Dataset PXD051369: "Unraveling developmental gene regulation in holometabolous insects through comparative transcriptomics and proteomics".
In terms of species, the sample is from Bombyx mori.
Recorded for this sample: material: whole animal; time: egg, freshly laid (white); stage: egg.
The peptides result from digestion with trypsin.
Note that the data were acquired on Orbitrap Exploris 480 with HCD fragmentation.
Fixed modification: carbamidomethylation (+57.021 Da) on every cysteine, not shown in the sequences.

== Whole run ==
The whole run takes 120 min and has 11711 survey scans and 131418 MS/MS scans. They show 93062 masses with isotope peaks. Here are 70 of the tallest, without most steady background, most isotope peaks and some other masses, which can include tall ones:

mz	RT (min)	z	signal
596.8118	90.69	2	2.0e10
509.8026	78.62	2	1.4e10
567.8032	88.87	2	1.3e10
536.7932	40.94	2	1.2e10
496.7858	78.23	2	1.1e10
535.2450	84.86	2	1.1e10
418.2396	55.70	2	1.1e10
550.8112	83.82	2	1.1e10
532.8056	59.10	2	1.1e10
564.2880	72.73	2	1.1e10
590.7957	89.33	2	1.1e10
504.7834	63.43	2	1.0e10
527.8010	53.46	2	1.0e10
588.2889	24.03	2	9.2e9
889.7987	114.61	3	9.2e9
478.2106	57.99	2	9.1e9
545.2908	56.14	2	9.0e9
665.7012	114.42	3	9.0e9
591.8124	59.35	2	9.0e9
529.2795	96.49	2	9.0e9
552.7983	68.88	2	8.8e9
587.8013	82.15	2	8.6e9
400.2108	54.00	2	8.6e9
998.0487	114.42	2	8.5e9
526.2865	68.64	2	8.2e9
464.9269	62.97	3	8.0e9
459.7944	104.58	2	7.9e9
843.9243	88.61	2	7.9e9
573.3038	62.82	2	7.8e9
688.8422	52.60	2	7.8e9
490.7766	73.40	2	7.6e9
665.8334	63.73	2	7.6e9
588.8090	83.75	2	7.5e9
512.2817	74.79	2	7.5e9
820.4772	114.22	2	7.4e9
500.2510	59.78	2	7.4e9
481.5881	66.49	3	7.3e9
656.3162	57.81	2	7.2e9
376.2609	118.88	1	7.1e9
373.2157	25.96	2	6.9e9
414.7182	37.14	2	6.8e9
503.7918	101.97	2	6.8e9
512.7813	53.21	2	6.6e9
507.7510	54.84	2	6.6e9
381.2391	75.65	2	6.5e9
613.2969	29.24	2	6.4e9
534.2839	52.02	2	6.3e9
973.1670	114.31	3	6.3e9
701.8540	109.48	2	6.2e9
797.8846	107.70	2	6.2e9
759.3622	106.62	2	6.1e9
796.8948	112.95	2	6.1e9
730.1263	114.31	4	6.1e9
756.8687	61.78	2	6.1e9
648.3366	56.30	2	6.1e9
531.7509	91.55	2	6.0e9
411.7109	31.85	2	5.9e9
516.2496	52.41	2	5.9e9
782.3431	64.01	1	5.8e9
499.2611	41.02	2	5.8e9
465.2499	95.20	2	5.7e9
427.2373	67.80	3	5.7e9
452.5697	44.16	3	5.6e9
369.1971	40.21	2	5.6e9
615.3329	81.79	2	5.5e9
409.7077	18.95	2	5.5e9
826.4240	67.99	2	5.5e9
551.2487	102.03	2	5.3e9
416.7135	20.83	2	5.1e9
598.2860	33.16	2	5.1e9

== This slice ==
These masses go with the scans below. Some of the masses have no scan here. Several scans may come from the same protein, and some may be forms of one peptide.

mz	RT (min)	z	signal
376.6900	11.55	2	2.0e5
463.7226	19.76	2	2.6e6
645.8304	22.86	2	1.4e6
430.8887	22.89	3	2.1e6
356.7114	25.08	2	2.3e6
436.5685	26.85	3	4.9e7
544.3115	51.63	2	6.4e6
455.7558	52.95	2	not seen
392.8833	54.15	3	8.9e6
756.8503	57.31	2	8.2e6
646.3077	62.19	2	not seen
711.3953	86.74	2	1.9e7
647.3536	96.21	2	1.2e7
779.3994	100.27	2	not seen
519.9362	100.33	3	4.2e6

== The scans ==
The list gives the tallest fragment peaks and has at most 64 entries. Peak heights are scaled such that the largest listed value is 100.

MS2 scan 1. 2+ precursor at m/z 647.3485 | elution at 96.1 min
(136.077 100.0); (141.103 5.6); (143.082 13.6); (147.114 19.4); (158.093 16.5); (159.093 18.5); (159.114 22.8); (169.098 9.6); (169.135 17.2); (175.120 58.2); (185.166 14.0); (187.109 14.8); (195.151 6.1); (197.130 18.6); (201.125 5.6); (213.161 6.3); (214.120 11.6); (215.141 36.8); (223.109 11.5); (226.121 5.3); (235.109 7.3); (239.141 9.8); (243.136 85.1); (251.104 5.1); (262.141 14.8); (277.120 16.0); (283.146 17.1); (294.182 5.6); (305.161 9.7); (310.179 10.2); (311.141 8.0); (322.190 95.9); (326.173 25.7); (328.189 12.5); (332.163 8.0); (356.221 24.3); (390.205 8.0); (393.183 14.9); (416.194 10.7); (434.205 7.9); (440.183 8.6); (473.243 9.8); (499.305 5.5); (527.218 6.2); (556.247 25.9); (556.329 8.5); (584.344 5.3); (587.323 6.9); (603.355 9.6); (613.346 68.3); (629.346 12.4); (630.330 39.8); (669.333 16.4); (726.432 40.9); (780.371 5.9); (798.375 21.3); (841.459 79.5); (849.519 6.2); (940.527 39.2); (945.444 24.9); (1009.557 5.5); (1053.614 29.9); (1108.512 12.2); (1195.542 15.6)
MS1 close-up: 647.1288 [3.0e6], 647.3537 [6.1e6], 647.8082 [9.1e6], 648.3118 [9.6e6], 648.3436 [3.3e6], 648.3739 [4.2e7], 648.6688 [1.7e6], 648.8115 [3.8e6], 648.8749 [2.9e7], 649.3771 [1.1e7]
Leading candidate: AAAACYIDLVVK
Confidence: 0.90
From: Coatomer subunit beta (100379188, A0A8R2M0I2)
Fragment assignments: immonium Y = 136.077, b2 = 143.082, y1 = 147.114, b3 = 214.120, y7 = 849.519
Likely co-fragmented peptide: VSYFEIYMDK (2+), giving b2 = 187.109, y2 = 262.141, y3 = 393.183, y4 = 556.247, y5 = 669.333, y6 = 798.375, y7 = 945.444, y8 = 1108.512, y9 = 1195.542

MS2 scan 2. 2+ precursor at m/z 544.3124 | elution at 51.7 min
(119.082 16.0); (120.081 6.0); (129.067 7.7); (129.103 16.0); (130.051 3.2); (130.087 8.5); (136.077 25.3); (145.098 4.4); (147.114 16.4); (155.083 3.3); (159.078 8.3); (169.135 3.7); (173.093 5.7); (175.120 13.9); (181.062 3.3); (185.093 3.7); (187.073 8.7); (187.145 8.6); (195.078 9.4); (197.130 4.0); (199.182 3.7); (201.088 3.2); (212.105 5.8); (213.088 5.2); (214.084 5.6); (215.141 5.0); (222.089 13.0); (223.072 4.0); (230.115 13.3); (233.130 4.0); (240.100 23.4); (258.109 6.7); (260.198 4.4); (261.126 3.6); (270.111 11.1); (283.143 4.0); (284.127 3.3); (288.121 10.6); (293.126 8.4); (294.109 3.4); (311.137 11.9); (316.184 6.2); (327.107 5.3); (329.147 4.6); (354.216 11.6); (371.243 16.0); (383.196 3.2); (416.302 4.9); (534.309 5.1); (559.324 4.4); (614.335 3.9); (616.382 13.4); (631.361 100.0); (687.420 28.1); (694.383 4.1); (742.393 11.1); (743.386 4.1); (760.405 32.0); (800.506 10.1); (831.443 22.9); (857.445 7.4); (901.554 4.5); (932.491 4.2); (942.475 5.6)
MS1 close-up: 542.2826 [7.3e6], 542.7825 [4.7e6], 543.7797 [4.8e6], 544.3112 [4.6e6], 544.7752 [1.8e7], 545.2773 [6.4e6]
Leading candidate: DATLAAELRK
Confidence: 0.99
From: Alpha-actinin, sarcomeric (A0A8R2HQU5)
Fragment assignments: y1-H2O = 129.103, y1-NH3 = 130.087, y1 = 147.114, a2 = 159.078, b2 = 187.073, b3-H2O = 270.111, b3 = 288.121, b4-H2O = 383.196, y3 = 416.302, y5 = 616.382, y6 = 687.420, y7 = 800.506, y8 = 901.554

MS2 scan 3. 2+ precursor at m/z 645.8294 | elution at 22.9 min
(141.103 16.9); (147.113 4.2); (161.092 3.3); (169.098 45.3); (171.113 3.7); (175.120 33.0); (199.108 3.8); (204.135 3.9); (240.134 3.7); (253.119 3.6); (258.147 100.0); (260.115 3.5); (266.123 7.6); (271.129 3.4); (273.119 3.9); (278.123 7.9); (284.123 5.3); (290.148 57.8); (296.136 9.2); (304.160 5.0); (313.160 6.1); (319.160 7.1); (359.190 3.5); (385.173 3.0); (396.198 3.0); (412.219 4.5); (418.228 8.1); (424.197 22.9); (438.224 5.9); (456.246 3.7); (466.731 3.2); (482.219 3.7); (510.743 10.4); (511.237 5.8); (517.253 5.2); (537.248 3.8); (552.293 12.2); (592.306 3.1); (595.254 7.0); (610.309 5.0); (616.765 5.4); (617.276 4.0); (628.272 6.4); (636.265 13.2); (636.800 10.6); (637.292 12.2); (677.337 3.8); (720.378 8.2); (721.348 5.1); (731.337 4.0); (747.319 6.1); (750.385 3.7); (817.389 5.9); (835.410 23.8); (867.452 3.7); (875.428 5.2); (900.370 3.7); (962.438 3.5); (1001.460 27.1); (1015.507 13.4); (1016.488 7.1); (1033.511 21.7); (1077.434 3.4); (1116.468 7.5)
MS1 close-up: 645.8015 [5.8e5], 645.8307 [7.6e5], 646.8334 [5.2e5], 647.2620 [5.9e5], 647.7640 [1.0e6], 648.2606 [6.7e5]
Leading candidate: ASHQKPADPTPAA
Confidence: 0.99
From: Coatomer subunit beta (100379188, A0A8R2M0I2)
Fragment assignments: internal PA-CO = 141.103, y2 = 161.092, internal PA = 169.098, internal PT-CO = 171.113, internal PT = 199.108, y3-H2O = 240.134, y3 = 258.147, internal HQ = 266.123, b3-H2O = 278.123, internal PAD = 284.123, b3 = 296.136, y4 = 359.190, internal ADPT = 385.173, a4 = 396.198, internal KPAD = 412.219, b4 = 424.197, y5 = 456.246, b9^2 = 466.731, b10^2 = 517.253, b5 = 552.293, b12-H2O^2 = 592.306, y12^2 = 610.309, b7 = 720.378, y8-H2O = 721.348, b8-H2O = 817.389, b8 = 835.410, y9 = 867.452, b10-H2O = 1015.507, b10-NH3 = 1016.488, b10 = 1033.511

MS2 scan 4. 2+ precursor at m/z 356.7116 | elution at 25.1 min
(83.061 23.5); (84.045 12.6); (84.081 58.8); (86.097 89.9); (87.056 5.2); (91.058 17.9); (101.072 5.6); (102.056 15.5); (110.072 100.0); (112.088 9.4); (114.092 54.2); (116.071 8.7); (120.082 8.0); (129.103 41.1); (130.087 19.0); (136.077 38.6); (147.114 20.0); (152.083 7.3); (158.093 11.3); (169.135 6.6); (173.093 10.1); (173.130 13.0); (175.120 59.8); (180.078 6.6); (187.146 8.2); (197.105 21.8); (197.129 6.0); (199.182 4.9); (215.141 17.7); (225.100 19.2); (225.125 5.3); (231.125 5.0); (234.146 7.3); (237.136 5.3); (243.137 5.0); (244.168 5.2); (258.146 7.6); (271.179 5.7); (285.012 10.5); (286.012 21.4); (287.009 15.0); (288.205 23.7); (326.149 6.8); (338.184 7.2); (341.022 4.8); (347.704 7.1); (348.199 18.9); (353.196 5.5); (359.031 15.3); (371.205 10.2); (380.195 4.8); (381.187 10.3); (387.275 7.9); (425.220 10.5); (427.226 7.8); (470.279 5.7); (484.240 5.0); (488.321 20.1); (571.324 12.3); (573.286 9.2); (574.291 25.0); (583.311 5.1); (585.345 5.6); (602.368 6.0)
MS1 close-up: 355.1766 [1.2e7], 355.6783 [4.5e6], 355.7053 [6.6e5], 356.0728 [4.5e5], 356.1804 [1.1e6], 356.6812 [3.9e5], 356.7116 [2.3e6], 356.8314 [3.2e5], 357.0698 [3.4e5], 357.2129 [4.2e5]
Leading candidate: GPNGVLR
Confidence: 0.30
From: Tyrosine-protein kinase receptor (BIR, Q9U5A8), if the peptide is right
Fragment assignments: immonium L/I = 86.097, immonium N = 87.056, immonium R-NH3 = 112.088, y1-NH3 = 158.093, y1 = 175.120, y2-NH3 = 271.179, y2 = 288.205, b4 = 326.149, parent-H2O^2 = 347.704, parent-NH3^2 = 348.199, y3 = 387.275, b5 = 425.220

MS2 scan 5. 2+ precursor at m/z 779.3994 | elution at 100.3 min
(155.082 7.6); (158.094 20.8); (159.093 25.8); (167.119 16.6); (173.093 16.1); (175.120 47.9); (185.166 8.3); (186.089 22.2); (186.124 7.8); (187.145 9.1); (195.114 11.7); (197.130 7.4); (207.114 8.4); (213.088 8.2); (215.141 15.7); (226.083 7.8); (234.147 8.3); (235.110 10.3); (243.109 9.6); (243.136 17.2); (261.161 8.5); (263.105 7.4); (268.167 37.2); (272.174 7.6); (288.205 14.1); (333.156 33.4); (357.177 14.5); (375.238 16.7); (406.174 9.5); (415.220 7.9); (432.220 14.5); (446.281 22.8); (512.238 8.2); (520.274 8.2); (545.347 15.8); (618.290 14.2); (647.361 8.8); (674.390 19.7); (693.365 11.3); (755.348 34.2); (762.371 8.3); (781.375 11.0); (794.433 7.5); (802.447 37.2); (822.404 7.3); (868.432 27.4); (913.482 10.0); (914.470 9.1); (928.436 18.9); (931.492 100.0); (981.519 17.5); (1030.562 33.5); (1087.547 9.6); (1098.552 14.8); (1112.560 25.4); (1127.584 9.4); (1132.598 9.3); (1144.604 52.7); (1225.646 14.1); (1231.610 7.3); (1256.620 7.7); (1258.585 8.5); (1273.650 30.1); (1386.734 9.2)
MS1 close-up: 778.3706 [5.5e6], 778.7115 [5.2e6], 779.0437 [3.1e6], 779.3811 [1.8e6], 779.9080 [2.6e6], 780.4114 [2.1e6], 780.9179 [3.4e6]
Leading candidate: NAFLMLLHADQER
Confidence: 0.99
From: Coatomer subunit beta (100379188, A0A8R2M0I2)
Fragment assignments: a2 = 158.094, y1 = 175.120, b2 = 186.089, b3 = 333.156, y3 = 432.220, y5 = 618.290, y6 = 755.348, y7 = 868.432, y8 = 981.519, y9 = 1112.560, y10 = 1225.646

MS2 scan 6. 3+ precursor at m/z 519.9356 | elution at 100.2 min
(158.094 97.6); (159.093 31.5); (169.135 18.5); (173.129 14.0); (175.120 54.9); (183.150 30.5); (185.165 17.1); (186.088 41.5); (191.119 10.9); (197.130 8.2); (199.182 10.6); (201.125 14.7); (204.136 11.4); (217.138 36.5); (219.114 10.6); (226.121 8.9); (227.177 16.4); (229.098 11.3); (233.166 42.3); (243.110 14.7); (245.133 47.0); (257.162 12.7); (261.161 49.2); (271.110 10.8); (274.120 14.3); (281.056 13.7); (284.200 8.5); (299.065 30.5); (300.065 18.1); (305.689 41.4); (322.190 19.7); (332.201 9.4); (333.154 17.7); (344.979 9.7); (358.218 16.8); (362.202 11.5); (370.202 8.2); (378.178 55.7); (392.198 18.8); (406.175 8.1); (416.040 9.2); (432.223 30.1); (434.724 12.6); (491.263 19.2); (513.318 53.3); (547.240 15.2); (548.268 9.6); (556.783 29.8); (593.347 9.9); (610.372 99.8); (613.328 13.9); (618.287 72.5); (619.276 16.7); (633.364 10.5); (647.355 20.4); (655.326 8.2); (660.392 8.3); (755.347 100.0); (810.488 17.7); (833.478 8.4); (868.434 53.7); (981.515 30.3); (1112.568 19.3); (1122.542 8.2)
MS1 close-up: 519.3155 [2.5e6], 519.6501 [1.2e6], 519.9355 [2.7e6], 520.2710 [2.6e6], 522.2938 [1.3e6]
Same neutral mass as scan 5, at another charge and at about the same time. The peaks in common include that scan's b3, y1, y3, y5, y6, y7, y8 and y9.
Leading candidate: NAFLMLLHADQER
Confidence: 0.99
From: Coatomer subunit beta (100379188, A0A8R2M0I2)
Fragment assignments: a2 = 158.094, y1 = 175.120, b2 = 186.088, internal AF-CO = 191.119, internal LL-CO = 199.182, internal LM-CO = 217.138, internal AF = 219.114, internal LL = 227.177, internal FL-CO = 233.166, internal LM = 245.133, internal FL = 261.161, internal LHA = 322.190, internal AFL = 332.201, b3 = 333.154, internal LML = 358.218, y6^2 = 378.178, y3 = 432.223, y7^2 = 434.724, y8^2 = 491.263, y9-NH3^2 = 548.268, y9^2 = 556.783, y10^2 = 613.328, y5 = 618.287, y6 = 755.347, y7 = 868.434, y8 = 981.515, y9 = 1112.568

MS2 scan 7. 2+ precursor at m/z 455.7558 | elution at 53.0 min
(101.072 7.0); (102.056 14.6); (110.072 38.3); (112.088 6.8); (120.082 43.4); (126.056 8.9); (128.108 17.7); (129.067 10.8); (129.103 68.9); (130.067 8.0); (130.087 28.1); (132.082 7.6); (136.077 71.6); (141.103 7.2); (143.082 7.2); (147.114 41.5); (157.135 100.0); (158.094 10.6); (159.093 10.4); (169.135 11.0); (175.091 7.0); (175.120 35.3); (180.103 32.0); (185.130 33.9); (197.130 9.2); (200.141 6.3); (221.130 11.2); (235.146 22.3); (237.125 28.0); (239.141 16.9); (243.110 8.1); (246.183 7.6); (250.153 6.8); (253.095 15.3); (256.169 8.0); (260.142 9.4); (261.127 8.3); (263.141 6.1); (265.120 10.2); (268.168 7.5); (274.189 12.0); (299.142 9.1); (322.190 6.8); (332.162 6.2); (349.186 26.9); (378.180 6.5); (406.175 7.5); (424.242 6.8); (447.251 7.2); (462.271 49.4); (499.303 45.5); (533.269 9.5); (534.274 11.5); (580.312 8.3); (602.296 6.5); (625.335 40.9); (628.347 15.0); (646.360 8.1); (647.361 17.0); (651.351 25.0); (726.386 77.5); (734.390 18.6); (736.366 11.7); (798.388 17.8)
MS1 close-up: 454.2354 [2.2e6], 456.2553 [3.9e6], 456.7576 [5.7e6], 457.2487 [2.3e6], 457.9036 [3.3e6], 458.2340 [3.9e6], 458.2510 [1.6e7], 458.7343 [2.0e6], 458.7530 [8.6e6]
Leading candidate: ALTYLSSR
Confidence: 0.99
From: Coatomer subunit beta (100379188, A0A8R2M0I2)
Fragment assignments: immonium R-NH3 = 112.088, immonium Y = 136.077, a2 = 157.135, y1-NH3 = 158.094, y1 = 175.120, b2 = 185.130, b3-H2O = 268.168, y3-NH3 = 332.162, y3 = 349.186, y4 = 462.271, y5 = 625.335, y6 = 726.386

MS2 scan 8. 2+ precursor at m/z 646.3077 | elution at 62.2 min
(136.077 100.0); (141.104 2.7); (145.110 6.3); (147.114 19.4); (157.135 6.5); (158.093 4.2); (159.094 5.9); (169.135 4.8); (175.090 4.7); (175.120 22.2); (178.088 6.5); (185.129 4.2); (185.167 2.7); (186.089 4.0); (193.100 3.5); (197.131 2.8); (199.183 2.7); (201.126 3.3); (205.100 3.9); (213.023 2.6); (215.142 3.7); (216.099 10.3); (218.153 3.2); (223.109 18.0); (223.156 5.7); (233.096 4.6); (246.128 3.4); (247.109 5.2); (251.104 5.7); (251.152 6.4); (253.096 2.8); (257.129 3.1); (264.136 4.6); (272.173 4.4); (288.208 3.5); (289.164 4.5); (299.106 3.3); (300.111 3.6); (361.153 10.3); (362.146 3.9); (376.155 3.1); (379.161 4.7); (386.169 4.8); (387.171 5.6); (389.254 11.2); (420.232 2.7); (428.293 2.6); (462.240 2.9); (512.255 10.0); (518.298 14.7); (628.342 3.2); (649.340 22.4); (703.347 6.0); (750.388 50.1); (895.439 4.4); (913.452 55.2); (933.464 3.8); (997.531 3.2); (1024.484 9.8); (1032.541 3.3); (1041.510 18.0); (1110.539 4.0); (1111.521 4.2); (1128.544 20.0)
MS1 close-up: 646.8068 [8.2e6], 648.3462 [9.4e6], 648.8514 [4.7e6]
Leading candidate: YSQYTMETLR
Confidence: 0.99
From: Alpha-actinin, sarcomeric (A0A8R2HQU5)
Fragment assignments: immonium Y = 136.077, y1-NH3 = 158.093, y1 = 175.120, internal TL-H2O = 197.131, internal TL = 215.142, internal SQ = 216.099, a2 = 223.109, b2-H2O = 233.096, b2 = 251.104, y2 = 288.208, b3-H2O = 361.153, b3 = 379.161, y3 = 389.254, y8-H2O^2 = 512.255, y4 = 518.298, y5 = 649.340, y6 = 750.388, y7-H2O = 895.439, y7 = 913.452, y8-NH3 = 1024.484, y8 = 1041.510, y9-H2O = 1110.539, y9-NH3 = 1111.521, y9 = 1128.544

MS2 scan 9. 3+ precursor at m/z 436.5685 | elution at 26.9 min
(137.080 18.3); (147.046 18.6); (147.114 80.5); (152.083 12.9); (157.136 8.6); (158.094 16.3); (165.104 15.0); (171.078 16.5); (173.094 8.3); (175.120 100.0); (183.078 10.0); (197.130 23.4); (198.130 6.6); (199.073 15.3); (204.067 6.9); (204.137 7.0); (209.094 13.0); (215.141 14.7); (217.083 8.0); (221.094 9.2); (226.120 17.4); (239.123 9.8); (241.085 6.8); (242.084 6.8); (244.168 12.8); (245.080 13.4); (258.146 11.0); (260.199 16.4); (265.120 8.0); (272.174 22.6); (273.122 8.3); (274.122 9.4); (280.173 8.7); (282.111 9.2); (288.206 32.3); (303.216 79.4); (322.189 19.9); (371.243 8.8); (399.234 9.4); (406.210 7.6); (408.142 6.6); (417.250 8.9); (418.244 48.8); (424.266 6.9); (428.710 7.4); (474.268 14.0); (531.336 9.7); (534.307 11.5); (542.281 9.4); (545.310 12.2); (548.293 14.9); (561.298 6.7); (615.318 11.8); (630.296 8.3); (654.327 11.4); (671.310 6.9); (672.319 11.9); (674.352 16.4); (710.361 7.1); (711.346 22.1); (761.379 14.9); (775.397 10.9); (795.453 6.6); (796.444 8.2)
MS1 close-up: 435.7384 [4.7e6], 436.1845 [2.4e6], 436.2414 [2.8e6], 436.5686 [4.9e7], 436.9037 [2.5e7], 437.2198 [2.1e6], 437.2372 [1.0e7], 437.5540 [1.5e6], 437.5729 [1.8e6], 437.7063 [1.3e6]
Leading candidate: none found

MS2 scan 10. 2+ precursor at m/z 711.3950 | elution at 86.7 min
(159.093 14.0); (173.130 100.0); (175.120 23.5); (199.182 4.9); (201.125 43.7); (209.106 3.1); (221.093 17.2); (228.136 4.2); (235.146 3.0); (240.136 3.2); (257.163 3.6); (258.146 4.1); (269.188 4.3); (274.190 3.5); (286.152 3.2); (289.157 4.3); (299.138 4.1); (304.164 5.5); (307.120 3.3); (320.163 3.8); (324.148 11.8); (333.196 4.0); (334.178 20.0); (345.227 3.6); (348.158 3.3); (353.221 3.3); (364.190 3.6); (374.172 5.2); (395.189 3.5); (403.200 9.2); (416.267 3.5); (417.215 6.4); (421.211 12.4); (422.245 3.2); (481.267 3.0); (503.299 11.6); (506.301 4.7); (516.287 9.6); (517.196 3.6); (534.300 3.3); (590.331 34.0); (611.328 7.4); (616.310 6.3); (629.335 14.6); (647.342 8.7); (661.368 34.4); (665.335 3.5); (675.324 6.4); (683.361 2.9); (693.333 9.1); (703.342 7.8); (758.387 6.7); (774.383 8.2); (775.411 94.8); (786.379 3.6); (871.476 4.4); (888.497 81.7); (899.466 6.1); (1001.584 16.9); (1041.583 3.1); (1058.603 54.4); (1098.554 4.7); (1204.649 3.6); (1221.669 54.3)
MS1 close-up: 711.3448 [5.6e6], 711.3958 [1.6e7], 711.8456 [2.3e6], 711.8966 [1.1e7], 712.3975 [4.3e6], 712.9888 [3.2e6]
Leading candidate: TVYGLLNASSAAVR
Confidence: 0.99
From: Coatomer subunit beta (100379188, A0A8R2M0I2)
Fragment assignments: a2 = 173.130, y1 = 175.120, b2 = 201.125, internal YG = 221.093, internal LN = 228.136, y2-NH3 = 257.163, y2 = 274.190, internal VYG = 320.163, internal YGL = 334.178, y3 = 345.227, b3 = 364.190, b4-H2O = 403.200, y4 = 416.267, b4 = 421.211, y5 = 503.299, a5 = 506.301, b5-H2O = 516.287, b5 = 534.300, y6 = 590.331, y7 = 661.368, y8-NH3 = 758.387, y8 = 775.411, y9-NH3 = 871.476, y9 = 888.497, y10 = 1001.584, y11-NH3 = 1041.583, y11 = 1058.603, y12-NH3 = 1204.649, y12 = 1221.669

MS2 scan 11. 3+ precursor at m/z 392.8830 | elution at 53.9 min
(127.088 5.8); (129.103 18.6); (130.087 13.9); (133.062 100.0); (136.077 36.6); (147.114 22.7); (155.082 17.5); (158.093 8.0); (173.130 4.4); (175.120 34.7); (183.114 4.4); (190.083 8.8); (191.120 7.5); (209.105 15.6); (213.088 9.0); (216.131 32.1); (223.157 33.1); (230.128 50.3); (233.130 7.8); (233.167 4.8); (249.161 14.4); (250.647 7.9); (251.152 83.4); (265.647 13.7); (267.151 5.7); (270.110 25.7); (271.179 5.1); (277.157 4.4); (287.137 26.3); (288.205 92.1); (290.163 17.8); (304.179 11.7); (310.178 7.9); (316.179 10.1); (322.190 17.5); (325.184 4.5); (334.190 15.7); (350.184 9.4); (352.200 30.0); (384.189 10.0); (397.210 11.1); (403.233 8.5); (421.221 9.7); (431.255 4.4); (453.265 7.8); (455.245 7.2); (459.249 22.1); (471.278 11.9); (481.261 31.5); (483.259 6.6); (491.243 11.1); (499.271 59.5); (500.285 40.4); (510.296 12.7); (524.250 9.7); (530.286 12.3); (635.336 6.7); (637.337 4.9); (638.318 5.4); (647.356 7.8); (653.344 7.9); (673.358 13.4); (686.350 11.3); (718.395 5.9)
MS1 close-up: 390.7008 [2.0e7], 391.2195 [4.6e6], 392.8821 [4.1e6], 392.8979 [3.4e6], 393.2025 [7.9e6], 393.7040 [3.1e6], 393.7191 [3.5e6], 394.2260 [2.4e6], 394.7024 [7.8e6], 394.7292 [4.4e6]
Leading candidate: HALHAFPDLR
Confidence: 0.99
From: Coatomer subunit beta (100379188, A0A8R2M0I2)
Fragment assignments: y1-NH3 = 158.093, y1 = 175.120, b2 = 209.105, b4^2 = 230.128, y4^2 = 250.647, b5^2 = 265.647, y2-NH3 = 271.179, y2 = 288.205, b3-H2O = 304.179, b3 = 322.190, y3 = 403.233, a4 = 431.255, b4 = 459.249, y4-NH3 = 483.259, y4 = 500.285, b5 = 530.286, y5 = 647.356, y6 = 718.395

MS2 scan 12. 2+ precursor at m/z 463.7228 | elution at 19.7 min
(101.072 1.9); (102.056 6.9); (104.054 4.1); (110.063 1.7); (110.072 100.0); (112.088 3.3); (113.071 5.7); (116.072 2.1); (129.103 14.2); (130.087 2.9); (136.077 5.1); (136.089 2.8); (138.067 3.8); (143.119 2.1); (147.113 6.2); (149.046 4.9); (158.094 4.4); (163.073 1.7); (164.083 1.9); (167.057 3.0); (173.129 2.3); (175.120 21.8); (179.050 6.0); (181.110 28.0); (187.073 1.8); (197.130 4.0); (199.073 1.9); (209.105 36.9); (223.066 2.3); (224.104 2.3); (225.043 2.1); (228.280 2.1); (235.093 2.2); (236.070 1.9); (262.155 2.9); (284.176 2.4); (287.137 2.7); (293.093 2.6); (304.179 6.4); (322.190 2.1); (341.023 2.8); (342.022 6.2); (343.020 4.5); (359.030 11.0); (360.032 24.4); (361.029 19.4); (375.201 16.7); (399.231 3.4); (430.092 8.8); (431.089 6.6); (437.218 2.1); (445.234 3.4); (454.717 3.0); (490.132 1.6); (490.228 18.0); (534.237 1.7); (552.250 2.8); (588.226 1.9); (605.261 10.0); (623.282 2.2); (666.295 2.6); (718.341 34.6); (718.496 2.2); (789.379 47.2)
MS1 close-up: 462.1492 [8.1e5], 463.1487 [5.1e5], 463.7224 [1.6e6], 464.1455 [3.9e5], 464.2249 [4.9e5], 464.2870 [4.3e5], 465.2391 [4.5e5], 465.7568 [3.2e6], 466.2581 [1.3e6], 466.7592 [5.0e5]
Leading candidate: HALDDAER
Confidence: 0.99
From: Alpha-actinin, sarcomeric (A0A8R2HQU5)
Fragment assignments: immonium E = 102.056, immonium H = 110.072, immonium R-NH3 = 112.088, y1-NH3 = 158.094, y1 = 175.120, a2 = 181.110, internal DA = 187.073, b2 = 209.105, y2-NH3 = 287.137, b3-H2O = 304.179, b3 = 322.190, y3 = 375.201, b4 = 437.218, parent-H2O^2 = 454.717, y4 = 490.228, b5-H2O = 534.237, b5 = 552.250, y5-NH3 = 588.226, y5 = 605.261, b6 = 623.282, y6 = 718.341, y7 = 789.379

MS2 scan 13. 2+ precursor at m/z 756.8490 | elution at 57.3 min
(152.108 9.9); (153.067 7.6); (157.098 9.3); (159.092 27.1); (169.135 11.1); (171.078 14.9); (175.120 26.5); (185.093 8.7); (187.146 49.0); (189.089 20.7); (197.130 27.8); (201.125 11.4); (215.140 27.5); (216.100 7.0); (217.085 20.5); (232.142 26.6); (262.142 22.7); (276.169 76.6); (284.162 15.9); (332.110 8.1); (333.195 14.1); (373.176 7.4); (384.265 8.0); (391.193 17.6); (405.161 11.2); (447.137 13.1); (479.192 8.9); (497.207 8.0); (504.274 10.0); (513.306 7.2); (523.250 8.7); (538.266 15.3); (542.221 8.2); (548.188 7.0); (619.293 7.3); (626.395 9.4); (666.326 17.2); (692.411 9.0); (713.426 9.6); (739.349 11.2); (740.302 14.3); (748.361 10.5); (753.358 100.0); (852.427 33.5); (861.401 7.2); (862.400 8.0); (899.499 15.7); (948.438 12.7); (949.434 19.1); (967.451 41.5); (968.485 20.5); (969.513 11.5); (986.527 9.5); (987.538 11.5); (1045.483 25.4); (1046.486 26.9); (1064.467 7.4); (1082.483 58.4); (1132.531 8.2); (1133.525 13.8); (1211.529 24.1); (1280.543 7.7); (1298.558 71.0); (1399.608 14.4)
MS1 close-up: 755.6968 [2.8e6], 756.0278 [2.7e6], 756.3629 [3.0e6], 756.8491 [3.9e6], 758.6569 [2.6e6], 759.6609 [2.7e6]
Leading candidate: LTSEDDVSQFDTR
Confidence: 0.99
From: Ribosomal protein S6 kinase (A0A8R2QY97)
Fragment assignments: internal TS-H2O = 171.078, y1 = 175.120, a2 = 187.146, internal TS = 189.089, b2-H2O = 197.130, b2 = 215.140, internal SQ = 216.100, internal SE = 217.085, y2 = 276.169, b3-H2O = 284.162, internal SED = 332.110, y3 = 391.193, internal SEDD = 447.137, y4 = 538.266, y5 = 666.326, y6 = 753.358, y7 = 852.427, y8 = 967.451, y9-H2O = 1064.467, y9 = 1082.483, y10 = 1211.529, y11-H2O = 1280.543, y11 = 1298.558, y12 = 1399.608

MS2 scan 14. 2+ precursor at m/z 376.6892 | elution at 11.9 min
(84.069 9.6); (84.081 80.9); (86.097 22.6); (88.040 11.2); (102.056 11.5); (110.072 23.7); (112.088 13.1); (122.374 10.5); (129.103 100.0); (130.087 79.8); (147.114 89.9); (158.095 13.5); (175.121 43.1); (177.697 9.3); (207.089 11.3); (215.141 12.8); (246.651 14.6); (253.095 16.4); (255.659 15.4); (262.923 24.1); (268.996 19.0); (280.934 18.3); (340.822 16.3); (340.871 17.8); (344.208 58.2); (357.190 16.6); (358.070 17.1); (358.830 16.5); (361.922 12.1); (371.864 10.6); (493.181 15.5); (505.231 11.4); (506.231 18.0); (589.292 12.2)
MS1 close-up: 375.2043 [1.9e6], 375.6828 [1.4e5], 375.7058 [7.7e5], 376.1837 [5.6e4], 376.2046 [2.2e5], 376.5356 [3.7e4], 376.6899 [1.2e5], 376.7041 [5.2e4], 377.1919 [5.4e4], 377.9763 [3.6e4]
Leading candidate: unidentified

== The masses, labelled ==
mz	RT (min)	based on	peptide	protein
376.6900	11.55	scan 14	unknown	-
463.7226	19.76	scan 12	HALDDAER	Alpha-actinin, sarcomeric (A0A8R2HQU5)
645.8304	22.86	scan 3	ASHQKPADPTPAA	Coatomer subunit beta (A0A8R2M0I2)
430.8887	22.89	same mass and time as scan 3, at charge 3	ASHQKPADPTPAA	Coatomer subunit beta (A0A8R2M0I2)
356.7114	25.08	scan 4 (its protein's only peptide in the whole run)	GPNGVLR (only a guess)	BIR, if the peptide is right (rests on one peptide)
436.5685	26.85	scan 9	unknown	-
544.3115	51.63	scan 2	DATLAAELRK	Alpha-actinin, sarcomeric (A0A8R2HQU5)
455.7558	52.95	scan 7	ALTYLSSR	Coatomer subunit beta (A0A8R2M0I2)
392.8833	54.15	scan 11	HALHAFPDLR	Coatomer subunit beta (A0A8R2M0I2)
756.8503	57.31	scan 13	LTSEDDVSQFDTR	Ribosomal protein S6 kinase (A0A8R2QY97)
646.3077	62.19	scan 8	YSQYTMETLR	Alpha-actinin, sarcomeric (A0A8R2HQU5)
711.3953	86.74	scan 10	TVYGLLNASSAAVR	Coatomer subunit beta (A0A8R2M0I2)
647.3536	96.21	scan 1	AAAACYIDLVVK	Coatomer subunit beta (A0A8R2M0I2)
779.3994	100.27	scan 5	NAFLMLLHADQER	Coatomer subunit beta (A0A8R2M0I2)
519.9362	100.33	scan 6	NAFLMLLHADQER	Coatomer subunit beta (A0A8R2M0I2)

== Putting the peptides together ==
- Scans 1, 3, 5, 6, 7, 10 and 11: 6 peptides of Coatomer subunit beta (100379188, A0A8R2M0I2). These scans cover residues 192-212, 248-261, 280-291, 427-436 and 945-957 of its 957 residues.
- Scans 2, 8 and 12: 3 peptides of Alpha-actinin, sarcomeric (A0A8R2HQU5). These scans cover residues 528-535, 648-657 and 738-747 of its 925 residues.